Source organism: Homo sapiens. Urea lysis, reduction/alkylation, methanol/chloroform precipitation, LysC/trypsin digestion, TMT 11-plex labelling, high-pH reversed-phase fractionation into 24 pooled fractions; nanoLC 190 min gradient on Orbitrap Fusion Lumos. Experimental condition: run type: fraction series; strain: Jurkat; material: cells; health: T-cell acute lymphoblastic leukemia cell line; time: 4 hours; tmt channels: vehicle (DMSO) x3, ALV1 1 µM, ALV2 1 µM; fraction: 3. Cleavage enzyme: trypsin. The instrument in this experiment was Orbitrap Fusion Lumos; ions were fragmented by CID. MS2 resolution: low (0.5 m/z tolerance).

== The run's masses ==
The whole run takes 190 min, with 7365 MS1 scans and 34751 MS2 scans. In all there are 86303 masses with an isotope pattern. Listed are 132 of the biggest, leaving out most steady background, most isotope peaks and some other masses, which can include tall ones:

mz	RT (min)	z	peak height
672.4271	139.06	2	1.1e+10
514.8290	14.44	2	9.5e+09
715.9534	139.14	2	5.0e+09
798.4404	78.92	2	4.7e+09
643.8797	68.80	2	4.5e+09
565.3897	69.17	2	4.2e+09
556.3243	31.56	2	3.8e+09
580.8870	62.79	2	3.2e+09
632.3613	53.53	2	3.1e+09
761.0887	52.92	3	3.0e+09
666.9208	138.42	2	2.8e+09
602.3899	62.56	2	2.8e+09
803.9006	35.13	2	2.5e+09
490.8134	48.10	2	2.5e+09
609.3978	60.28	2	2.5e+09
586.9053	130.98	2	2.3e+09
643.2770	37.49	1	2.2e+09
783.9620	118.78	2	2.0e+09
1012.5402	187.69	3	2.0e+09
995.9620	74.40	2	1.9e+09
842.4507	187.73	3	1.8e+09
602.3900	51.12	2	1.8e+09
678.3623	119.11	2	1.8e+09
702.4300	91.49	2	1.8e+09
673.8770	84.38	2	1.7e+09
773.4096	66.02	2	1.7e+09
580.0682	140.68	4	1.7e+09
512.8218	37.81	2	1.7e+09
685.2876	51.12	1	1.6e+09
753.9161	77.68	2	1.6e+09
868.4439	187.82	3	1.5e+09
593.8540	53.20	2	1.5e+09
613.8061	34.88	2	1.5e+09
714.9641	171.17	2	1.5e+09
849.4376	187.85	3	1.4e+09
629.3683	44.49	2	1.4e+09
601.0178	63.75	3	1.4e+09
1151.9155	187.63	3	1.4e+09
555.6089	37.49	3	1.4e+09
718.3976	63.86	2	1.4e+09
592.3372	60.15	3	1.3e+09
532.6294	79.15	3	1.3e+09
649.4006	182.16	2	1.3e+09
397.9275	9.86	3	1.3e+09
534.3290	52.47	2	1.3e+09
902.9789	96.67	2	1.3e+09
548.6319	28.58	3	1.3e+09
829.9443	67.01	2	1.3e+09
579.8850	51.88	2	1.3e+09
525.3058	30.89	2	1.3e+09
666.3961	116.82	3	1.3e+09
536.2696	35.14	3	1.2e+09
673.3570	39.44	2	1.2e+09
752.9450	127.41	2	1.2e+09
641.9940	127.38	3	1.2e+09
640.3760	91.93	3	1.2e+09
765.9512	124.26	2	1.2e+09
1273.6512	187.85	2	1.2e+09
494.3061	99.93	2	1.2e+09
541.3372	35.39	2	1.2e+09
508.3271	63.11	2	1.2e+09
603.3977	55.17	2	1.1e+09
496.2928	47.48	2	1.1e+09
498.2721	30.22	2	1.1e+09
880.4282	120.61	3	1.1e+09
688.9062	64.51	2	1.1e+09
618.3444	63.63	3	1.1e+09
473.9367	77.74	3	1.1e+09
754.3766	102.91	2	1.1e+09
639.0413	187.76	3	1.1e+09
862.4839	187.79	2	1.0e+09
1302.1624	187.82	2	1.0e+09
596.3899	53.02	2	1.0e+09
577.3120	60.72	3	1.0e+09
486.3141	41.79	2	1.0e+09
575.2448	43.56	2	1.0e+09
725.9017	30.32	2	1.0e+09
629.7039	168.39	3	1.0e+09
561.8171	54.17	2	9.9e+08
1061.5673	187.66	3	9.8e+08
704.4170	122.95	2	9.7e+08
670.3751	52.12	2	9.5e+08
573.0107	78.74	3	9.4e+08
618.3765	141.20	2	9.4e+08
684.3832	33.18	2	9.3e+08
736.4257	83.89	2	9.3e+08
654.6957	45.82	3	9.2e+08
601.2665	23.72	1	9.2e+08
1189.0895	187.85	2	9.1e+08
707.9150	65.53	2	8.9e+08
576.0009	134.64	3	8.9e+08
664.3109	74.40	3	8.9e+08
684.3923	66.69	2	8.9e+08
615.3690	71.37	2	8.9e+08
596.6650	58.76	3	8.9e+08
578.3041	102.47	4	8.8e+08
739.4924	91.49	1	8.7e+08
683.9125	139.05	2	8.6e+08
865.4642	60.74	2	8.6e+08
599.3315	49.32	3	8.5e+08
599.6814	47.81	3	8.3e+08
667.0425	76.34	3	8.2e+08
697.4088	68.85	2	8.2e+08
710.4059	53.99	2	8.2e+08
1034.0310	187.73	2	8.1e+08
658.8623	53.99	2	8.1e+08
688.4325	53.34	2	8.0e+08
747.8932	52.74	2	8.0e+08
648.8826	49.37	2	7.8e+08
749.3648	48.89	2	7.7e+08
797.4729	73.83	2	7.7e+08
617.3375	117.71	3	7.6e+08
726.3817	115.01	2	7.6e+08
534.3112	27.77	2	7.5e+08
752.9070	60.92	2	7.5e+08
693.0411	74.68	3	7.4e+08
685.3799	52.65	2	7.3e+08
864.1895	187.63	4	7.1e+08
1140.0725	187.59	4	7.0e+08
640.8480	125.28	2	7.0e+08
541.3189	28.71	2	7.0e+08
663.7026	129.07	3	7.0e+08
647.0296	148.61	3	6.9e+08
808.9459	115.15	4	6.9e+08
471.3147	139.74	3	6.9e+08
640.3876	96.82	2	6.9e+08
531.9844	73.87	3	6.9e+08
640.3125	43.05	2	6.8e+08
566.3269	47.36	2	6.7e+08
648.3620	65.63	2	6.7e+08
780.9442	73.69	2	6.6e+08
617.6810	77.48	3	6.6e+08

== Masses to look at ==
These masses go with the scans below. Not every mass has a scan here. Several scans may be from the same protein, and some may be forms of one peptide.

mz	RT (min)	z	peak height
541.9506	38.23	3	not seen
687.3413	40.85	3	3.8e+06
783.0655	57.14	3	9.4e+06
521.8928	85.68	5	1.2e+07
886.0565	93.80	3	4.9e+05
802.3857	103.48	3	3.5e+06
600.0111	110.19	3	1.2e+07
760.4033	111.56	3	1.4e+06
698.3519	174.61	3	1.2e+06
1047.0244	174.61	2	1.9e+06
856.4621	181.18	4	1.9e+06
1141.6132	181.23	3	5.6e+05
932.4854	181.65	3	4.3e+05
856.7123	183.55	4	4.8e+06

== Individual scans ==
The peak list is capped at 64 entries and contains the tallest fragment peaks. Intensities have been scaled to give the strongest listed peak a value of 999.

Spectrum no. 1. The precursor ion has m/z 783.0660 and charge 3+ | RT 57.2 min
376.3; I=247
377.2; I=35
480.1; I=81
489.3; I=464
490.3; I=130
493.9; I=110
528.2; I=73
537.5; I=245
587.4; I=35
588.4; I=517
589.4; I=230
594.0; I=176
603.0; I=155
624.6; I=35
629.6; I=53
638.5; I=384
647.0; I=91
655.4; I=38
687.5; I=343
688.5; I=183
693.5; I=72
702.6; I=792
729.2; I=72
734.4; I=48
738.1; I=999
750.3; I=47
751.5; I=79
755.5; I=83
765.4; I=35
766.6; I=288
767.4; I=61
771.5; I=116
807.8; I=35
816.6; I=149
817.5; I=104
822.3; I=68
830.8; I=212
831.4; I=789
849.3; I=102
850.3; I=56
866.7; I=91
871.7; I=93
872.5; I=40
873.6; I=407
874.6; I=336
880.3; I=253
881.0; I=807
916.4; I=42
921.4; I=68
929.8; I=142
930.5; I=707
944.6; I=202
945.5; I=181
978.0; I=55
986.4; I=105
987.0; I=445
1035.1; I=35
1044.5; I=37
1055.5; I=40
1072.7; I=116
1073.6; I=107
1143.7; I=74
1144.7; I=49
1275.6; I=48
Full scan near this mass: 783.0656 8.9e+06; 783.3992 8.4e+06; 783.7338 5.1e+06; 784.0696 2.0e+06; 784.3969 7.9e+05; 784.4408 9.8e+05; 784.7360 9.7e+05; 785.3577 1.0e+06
Marked peaks: b12++ (738.1), b11++ (702.6), y3 (588.4), y2 (489.3), y6 (873.6), y4 (687.5), b13++ (766.6), b15++ (880.3), y1 (376.3), b8++ (537.5), y3 isotope (589.4), b14++ (830.8), y7 (944.6), y4 isotope (688.5), b9-H2O++ (594.0), b9++ (603.0), y5 (816.6), b16++ (929.8), y2 isotope (490.3), y8 (1072.7), b7++ (493.9), b7 or b17++ (986.4), b6 (849.3), y9 (1143.7), b6 isotope (850.3), y9 isotope (1144.7), b5 (734.4), b10 (1275.6), y1 isotope (377.2)
Peptide: [TMT6plex]-SGAC[Carbamidomethyl]EDHSMAQAGEVVLK[TMT6plex]
Estimated confidence: confident

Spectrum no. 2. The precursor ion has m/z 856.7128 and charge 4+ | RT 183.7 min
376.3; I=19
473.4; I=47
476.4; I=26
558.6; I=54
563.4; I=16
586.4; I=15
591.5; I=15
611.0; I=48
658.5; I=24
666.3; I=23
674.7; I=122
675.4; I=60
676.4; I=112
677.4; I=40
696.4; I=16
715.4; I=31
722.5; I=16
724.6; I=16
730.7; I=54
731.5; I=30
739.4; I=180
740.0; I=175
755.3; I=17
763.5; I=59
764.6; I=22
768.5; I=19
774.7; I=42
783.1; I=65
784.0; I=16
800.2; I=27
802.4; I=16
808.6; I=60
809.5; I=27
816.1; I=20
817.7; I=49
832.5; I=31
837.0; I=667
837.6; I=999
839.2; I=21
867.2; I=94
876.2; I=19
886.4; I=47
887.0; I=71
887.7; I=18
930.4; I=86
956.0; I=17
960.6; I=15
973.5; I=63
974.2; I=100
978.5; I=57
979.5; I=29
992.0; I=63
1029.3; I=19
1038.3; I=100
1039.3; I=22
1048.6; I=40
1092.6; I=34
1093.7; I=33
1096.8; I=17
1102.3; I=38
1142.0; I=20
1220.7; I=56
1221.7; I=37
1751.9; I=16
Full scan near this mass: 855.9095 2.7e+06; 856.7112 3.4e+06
Marked peaks: y13++ (837.0), b11++ (739.4), y10++ or b10++ (674.7), b4 (676.4), y17++ (1038.3), b14-H2O++ (867.2), y15++ (930.4), y16++ (973.5), b5 (763.5), b7 (978.5), b9 (1220.7), y13+++ (558.6), y14++ (886.4), b4 isotope (677.4), y18++ (1102.3), b9 isotope (1221.7), b8 (1092.6), b6-H2O (832.5), y4 (715.4), b7 isotope (979.5), b2 (476.4), b4-H2O (658.5), b5 isotope (764.6), y1 (376.3)
Peptide: [TMT6plex]-VFSISSQNQQESSVPEVPDVAHLPLEK[TMT6plex] picked at isotope +1
Estimated confidence: fairly confident

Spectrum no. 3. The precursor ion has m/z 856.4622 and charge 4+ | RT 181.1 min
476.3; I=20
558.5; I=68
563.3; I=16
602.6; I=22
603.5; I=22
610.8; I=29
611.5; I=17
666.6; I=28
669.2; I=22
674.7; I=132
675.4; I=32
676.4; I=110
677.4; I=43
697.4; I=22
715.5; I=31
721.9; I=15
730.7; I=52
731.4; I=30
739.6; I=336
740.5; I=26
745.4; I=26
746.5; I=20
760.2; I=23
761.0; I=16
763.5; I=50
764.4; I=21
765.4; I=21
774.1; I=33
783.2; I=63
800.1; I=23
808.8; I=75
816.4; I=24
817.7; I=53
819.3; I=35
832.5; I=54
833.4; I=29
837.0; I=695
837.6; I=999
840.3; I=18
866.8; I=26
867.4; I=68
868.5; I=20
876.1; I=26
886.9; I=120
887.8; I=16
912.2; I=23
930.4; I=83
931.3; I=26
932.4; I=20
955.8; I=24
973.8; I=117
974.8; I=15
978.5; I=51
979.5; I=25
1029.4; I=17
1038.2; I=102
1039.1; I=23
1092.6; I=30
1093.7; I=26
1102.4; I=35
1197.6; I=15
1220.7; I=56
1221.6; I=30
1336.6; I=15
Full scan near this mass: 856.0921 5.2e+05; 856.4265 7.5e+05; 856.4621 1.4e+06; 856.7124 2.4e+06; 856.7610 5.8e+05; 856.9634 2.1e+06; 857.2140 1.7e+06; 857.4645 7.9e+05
Marked peaks: y13++ (837.0), b11++ (739.6), y10++ or b10++ (674.7), y14++ (886.9), y16++ (973.8), b4 (676.4), y17++ (1038.2), y15++ (930.4), b9 (1220.7), b6-H2O (832.5), b7 (978.5), b5 (763.5), b4 isotope (677.4), y4 (715.5), b8 (1092.6), b9 isotope (1221.6), b6-H2O isotope (833.4), b14++ (876.1), b8 isotope (1093.7), b5-H2O (745.4), b7 isotope (979.5), b5 isotope (764.4), b2 (476.3), b3 (563.3)
Peptide: [TMT6plex]-VFSISSQNQQESSVPEVPDVAHLPLEK[TMT6plex]
Estimated confidence: confident

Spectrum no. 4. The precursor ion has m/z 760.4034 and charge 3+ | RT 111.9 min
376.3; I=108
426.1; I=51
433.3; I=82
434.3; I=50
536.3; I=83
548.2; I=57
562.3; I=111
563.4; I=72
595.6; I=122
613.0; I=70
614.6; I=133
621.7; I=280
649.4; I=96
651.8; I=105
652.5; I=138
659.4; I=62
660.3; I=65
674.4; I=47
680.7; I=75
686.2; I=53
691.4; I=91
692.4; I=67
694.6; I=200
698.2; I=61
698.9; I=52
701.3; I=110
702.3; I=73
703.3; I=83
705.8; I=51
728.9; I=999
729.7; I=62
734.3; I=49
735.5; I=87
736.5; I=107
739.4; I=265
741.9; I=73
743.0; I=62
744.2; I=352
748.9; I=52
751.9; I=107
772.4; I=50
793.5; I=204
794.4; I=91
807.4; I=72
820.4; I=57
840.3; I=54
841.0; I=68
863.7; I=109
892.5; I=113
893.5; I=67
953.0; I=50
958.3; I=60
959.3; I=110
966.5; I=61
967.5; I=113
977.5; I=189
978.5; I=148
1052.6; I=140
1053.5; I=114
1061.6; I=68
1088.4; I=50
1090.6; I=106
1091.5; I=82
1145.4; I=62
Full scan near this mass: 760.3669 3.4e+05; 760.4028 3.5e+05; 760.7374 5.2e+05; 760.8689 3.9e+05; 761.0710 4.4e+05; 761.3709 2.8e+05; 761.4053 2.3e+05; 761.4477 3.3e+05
Marked peaks: b10++ (744.2), y5 (793.5), b9++ (694.6), b6 (977.5), b6 isotope (978.5), y7 (1052.6), b8++ (614.6), y8++ (595.6), y7 isotope (1053.5), y6 (892.5), y1 (376.3), y4 (736.5), b7 (1090.6), y9++ (651.8), y3 (649.4), y5 isotope (794.4), y2 (536.3), b7 isotope (1091.5), y6 isotope (893.5), b11++ (772.4)
Peptide: [TMT6plex]-EVYLQDIHC[Carbamidomethyl]VGSLC[Carbamidomethyl]K[TMT6plex]
Estimated confidence: confident

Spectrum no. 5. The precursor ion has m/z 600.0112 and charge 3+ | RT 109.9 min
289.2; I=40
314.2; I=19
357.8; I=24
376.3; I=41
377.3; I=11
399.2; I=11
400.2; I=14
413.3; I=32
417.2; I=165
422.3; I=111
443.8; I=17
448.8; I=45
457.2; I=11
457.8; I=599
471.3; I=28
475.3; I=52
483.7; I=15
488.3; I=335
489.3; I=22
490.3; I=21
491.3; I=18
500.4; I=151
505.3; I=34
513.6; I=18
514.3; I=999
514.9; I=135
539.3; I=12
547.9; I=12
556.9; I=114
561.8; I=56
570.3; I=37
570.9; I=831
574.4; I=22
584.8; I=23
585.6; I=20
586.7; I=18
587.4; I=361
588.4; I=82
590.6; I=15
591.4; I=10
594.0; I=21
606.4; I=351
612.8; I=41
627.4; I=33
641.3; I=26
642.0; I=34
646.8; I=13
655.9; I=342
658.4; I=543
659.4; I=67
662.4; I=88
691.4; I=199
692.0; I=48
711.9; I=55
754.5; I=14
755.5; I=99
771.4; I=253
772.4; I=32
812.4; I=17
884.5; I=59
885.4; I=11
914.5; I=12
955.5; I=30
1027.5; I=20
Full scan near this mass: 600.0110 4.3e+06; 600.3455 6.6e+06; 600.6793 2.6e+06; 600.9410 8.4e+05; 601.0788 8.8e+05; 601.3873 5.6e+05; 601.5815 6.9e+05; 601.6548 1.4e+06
Marked peaks: b7++ (514.3), b8++ (570.9), b6++ (457.8), y6 (658.4), y5 (587.4), b9++ (606.4), b10++ (655.9), y4 (488.3), y7 (771.4), b11++ (691.4), y3 (417.2), b5++ (422.3), b12++ (755.5), y5 isotope (588.4), y6 isotope (659.4), y8 (884.5), b8-H2O++ (561.8), y2 (289.2), y5-NH3 (570.3), b7-H2O++ (505.3), b3 (627.4), y7 isotope (772.4), y9 (955.5), y4-NH3 (471.3), b4++ (357.8), y4 isotope (489.3), b2 (490.3), b7 (1027.5), y8 isotope (885.4)
Peptide: [TMT6plex]-FLHSEALLAVAQNR
Estimated confidence: confident

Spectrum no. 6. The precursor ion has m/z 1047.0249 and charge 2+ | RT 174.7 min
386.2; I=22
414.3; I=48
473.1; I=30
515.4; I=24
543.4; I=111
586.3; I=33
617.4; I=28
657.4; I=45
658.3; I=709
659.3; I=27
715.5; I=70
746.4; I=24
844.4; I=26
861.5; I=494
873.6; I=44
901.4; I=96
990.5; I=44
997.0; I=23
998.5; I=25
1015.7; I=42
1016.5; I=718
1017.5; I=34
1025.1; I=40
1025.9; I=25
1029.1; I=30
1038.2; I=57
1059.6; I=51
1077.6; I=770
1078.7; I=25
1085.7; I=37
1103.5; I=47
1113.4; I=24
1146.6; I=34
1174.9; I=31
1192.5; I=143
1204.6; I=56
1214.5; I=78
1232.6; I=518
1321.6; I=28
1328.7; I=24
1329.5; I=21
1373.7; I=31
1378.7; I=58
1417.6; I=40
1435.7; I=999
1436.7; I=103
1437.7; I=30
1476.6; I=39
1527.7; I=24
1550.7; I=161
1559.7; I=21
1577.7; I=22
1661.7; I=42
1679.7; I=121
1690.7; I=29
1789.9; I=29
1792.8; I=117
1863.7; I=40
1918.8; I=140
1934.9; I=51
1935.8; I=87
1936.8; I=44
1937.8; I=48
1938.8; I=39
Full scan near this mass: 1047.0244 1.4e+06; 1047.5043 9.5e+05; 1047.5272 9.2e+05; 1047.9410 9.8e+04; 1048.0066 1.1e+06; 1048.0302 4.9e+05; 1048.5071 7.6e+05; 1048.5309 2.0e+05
Marked peaks: y12 (1435.7), y9 (1077.6), b7 (1016.5), b4 (658.3), b9 (1232.6), y7 (861.5), y13 (1550.7), y10 (1192.5), b15 (1918.8), y14 (1679.7), y15 (1792.8), b3 (543.4), y12 isotope (1436.7), b6 (901.4), b9-H2O (1214.5), b5 (715.5), y11 (1378.7), parent-H2O++ (1038.2), a9 (1204.6), y9-H2O (1059.6), b2 (414.3), b8 (1103.5), a6 (873.6), y8 (990.5), y14-H2O (1661.7), y12-H2O (1417.6), b11 (1476.6), b7 isotope (1017.5), b13 (1690.7), b14 (1789.9), y5 (617.4), b4 isotope (659.3), y7-NH3 (844.4), y9 isotope (1078.7), b7-H2O (998.5), a3 (515.4), y6-H2O (746.4), b12 (1577.7), b12-H2O (1559.7)
Peptide: [TMT6plex]-ALEDGWDSEPFTLVER
Estimated confidence: confident

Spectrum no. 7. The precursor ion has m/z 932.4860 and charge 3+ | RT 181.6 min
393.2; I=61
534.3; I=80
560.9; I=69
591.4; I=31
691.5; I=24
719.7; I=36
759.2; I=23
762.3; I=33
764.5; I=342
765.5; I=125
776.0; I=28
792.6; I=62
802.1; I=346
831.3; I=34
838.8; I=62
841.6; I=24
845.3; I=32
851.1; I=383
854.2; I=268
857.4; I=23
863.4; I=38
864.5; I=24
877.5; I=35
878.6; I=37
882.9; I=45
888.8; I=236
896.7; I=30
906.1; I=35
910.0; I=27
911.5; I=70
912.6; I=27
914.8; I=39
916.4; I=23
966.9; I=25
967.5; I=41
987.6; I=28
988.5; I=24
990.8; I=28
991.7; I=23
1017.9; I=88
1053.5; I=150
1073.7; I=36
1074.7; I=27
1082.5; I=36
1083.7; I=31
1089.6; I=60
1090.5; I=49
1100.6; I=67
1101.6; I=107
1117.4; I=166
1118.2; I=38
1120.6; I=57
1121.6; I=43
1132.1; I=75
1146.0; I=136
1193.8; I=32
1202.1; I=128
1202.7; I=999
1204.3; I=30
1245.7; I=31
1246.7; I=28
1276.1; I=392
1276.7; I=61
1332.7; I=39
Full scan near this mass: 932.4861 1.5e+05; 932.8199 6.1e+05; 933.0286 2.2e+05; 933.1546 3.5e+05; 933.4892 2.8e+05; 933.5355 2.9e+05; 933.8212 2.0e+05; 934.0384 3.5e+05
Marked peaks: b22++ (1276.1), b14++ (854.2), b19++ (1117.4), b18++ (1053.5), b20++ (1146.0), b21++ (1202.1), b17++ (1017.9), y3 (393.2), y10 (1089.6), b9 (1120.6), y10 isotope (1090.5), b9 isotope (1121.6), y8 (863.4), y7 (762.3), y11 (1245.7), b3 (591.4), b13++ (776.0), y11 isotope (1246.7), b7-H2O (841.6), y6 (691.5), y8 isotope (864.5)
Peptide: [TMT6plex]-TFIGPGGNM[Oxidation]PGYLRPETAQGIFLN
Estimated confidence: confident

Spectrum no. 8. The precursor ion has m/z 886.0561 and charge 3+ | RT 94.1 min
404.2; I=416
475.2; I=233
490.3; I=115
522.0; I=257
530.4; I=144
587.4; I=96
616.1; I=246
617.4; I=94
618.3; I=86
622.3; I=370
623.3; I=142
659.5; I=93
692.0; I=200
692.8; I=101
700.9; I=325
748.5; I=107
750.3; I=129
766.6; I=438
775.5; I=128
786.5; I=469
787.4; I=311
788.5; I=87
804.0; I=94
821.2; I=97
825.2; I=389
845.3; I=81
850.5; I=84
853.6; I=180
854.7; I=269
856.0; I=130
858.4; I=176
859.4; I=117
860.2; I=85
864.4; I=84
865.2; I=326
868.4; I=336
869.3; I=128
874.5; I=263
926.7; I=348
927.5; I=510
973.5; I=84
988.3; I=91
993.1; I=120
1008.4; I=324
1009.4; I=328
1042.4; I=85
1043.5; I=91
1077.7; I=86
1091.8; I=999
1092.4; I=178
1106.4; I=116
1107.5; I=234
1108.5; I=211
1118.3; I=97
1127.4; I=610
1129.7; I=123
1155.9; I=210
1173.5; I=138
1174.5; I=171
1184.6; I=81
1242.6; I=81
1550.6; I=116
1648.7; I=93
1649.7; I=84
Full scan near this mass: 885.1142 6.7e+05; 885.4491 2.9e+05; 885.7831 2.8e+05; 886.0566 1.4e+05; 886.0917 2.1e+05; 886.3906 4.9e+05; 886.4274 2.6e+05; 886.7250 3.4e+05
Marked peaks: b17++ (1091.8), b18++ (1127.4), b12-H2O++ (766.6), y4 (404.2), b13++ (825.2), y6 (622.3), b11-H2O++ (700.9), y9 (1008.4), y10 (1107.5), y5 (475.2), b8 (1173.5), y7 (750.3), b12++ (775.5), b13 (1648.7), b7 (1042.4), b13 isotope (1649.7)
Peptide: [TMT6plex]-TYM[Oxidation]SENAMGSTMVEEQFAGGDR
Estimated confidence: fairly confident
Not ruled out: [TMT6plex]-TYMSENAM[Oxidation]GSTMVEEQFAGGDR (doubtful)
Positional isomers that this scan does not fully resolve.

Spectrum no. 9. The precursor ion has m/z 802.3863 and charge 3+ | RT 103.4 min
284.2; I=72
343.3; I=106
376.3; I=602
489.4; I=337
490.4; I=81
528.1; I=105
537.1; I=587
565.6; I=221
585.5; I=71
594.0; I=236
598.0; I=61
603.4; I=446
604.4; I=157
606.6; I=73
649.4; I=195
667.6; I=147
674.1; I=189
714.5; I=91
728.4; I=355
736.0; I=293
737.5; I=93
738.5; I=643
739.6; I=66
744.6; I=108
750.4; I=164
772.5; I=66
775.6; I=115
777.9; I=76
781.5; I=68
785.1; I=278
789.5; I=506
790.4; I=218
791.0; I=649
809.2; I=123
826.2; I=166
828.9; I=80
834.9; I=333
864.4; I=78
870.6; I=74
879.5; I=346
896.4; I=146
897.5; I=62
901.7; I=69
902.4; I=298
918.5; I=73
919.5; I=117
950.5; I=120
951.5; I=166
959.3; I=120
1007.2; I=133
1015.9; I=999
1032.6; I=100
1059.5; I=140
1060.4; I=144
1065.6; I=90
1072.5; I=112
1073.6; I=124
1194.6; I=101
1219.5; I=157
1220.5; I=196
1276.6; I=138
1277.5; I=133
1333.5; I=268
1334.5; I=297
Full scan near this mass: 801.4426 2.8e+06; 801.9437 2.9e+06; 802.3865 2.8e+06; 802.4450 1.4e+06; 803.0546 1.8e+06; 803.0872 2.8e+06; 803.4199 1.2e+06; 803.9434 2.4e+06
Marked peaks: b15++ (1015.9), y1 (376.3), y7++ (537.1), y4 (789.5), y3 (603.4), y2 (489.4), b9 (1333.5), y9++ (594.0), y8++ (565.6), y4 isotope (790.4), y10++ (674.1), y14-H2O++ (951.5), b7 (1219.5), y3 isotope (604.4), b9++ (667.6), b5 (896.4), b6 (1059.5), b8 (1276.6), b8 isotope (1277.5), y7 (1072.5), b11++ (744.6), y2 isotope (490.4), y5 (918.5), y4-NH3 (772.5), b5 isotope (897.5)
Peptide: [TMT6plex]-QQSYC[Carbamidomethyl]YC[Carbamidomethyl]GGPGEWNLK[TMT6plex]
Estimated confidence: confident

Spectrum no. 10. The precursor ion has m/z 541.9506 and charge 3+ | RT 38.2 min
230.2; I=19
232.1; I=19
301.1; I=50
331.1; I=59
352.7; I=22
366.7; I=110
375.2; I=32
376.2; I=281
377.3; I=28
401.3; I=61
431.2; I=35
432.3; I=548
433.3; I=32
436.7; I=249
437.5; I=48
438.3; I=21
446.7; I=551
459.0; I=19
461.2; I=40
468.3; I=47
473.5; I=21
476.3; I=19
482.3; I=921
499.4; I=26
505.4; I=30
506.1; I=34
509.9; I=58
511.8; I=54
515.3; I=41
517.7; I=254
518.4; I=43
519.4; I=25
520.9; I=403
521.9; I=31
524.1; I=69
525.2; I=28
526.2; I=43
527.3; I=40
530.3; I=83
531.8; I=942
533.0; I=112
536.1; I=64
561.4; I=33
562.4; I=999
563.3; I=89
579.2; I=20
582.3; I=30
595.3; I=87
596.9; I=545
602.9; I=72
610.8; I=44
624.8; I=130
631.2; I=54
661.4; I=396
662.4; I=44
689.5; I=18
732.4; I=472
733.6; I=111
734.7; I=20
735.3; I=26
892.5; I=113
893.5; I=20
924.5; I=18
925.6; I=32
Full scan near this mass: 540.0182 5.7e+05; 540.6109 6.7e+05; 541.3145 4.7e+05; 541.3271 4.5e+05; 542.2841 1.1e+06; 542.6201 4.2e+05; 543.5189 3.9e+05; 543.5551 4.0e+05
Marked peaks: y2 (562.4), b7++ (531.8), b6++ (482.3), y5++ or b5++ (446.7), b2 (432.3), y7++ (596.9), b4 or y4 (732.4), y3 (661.4), y1 (376.2), y8+++ (436.7), b8++ (624.8), y5 (892.5), b4++ or y4++ (366.7), y2 isotope (563.3), b3 (595.3), y3 isotope (662.4), y6++ (515.3), b2 isotope (433.3), y1 isotope (377.3), y5 isotope (893.5)
Peptide: [TMT6plex]-SDYHC[Carbamidomethyl]AVWK[TMT6plex]
Estimated confidence: confident

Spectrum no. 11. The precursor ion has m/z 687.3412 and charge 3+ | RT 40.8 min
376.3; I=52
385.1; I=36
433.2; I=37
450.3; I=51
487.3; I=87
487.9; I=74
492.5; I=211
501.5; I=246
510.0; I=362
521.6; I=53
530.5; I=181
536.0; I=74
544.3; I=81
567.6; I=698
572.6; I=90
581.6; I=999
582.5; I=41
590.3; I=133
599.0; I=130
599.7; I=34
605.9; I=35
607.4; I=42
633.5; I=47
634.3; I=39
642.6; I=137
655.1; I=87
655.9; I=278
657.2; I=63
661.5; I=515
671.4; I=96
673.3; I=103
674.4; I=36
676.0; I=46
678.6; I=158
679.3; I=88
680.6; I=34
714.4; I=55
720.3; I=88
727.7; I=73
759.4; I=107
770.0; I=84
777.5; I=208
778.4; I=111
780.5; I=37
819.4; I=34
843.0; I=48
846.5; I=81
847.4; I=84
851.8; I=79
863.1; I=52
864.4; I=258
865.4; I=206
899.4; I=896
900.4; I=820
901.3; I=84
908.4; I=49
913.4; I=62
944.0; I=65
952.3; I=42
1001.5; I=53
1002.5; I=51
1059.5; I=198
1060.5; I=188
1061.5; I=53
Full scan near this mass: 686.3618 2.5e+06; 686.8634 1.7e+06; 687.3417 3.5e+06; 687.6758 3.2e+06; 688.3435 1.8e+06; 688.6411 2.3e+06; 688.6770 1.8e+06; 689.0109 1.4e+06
Marked peaks: b8++ (581.6), y8 (899.4), b6 (864.4), b7++ (501.5), b5 (777.5), y9 (1059.5), y9++ (530.5), y11++ (642.6), y10++ (599.0), b5 isotope (778.4), y6 (673.3), y4 (487.3), b6-H2O (846.5), y5 (544.3), b7 (1001.5), b3 (607.4), y6 isotope (674.4)
Peptide: [TMT6plex]-FTEAVSHC[Carbamidomethyl]PEEGQLAR
Estimated confidence: confident

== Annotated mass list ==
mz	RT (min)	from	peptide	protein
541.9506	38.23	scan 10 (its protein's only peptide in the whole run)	[TMT6plex]-SDYHC[Carbamidomethyl]AVWK[TMT6plex]	TAF1C (rests on one peptide)
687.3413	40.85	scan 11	[TMT6plex]-FTEAVSHC[Carbamidomethyl]PEEGQLAR	ARHGAP31
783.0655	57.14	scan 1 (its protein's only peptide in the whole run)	[TMT6plex]-SGAC[Carbamidomethyl]EDHSMAQAGEVVLK[TMT6plex]	ATP7A (rests on one peptide)
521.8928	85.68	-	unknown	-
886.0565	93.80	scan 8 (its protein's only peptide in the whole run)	[TMT6plex]-TYM[Oxidation]SENAMGSTMVEEQFAGGDR (site uncertain)	GPAA1 (rests on one peptide)
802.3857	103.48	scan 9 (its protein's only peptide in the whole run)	[TMT6plex]-QQSYC[Carbamidomethyl]YC[Carbamidomethyl]GGPGEWNLK[TMT6plex]	PHF1 (rests on one peptide)
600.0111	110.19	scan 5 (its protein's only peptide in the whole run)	[TMT6plex]-FLHSEALLAVAQNR	WDR46 (rests on one peptide)
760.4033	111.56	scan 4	[TMT6plex]-EVYLQDIHC[Carbamidomethyl]VGSLC[Carbamidomethyl]K[TMT6plex]	ARHGAP31
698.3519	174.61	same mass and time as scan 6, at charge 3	[TMT6plex]-ALEDGWDSEPFTLVER	CNDP2
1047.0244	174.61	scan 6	[TMT6plex]-ALEDGWDSEPFTLVER	CNDP2
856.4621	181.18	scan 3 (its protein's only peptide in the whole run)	[TMT6plex]-VFSISSQNQQESSVPEVPDVAHLPLEK[TMT6plex]	PHF20L1 (rests on one peptide)
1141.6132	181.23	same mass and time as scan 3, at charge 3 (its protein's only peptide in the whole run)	[TMT6plex]-VFSISSQNQQESSVPEVPDVAHLPLEK[TMT6plex]	PHF20L1 (rests on one peptide)
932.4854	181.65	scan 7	[TMT6plex]-TFIGPGGNM[Oxidation]PGYLRPETAQGIFLN	GARS1
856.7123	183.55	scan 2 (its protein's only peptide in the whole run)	[TMT6plex]-VFSISSQNQQESSVPEVPDVAHLPLEK[TMT6plex] picked at isotope +1	PHF20L1 (rests on one peptide)

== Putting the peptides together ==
- Scans 4 and 11: 2 peptides of Rho GTPase-activating protein 31 (ARHGAP31, Q2M1Z3). These scans cover residues 82-96 and 115-130 of its 1444 residues.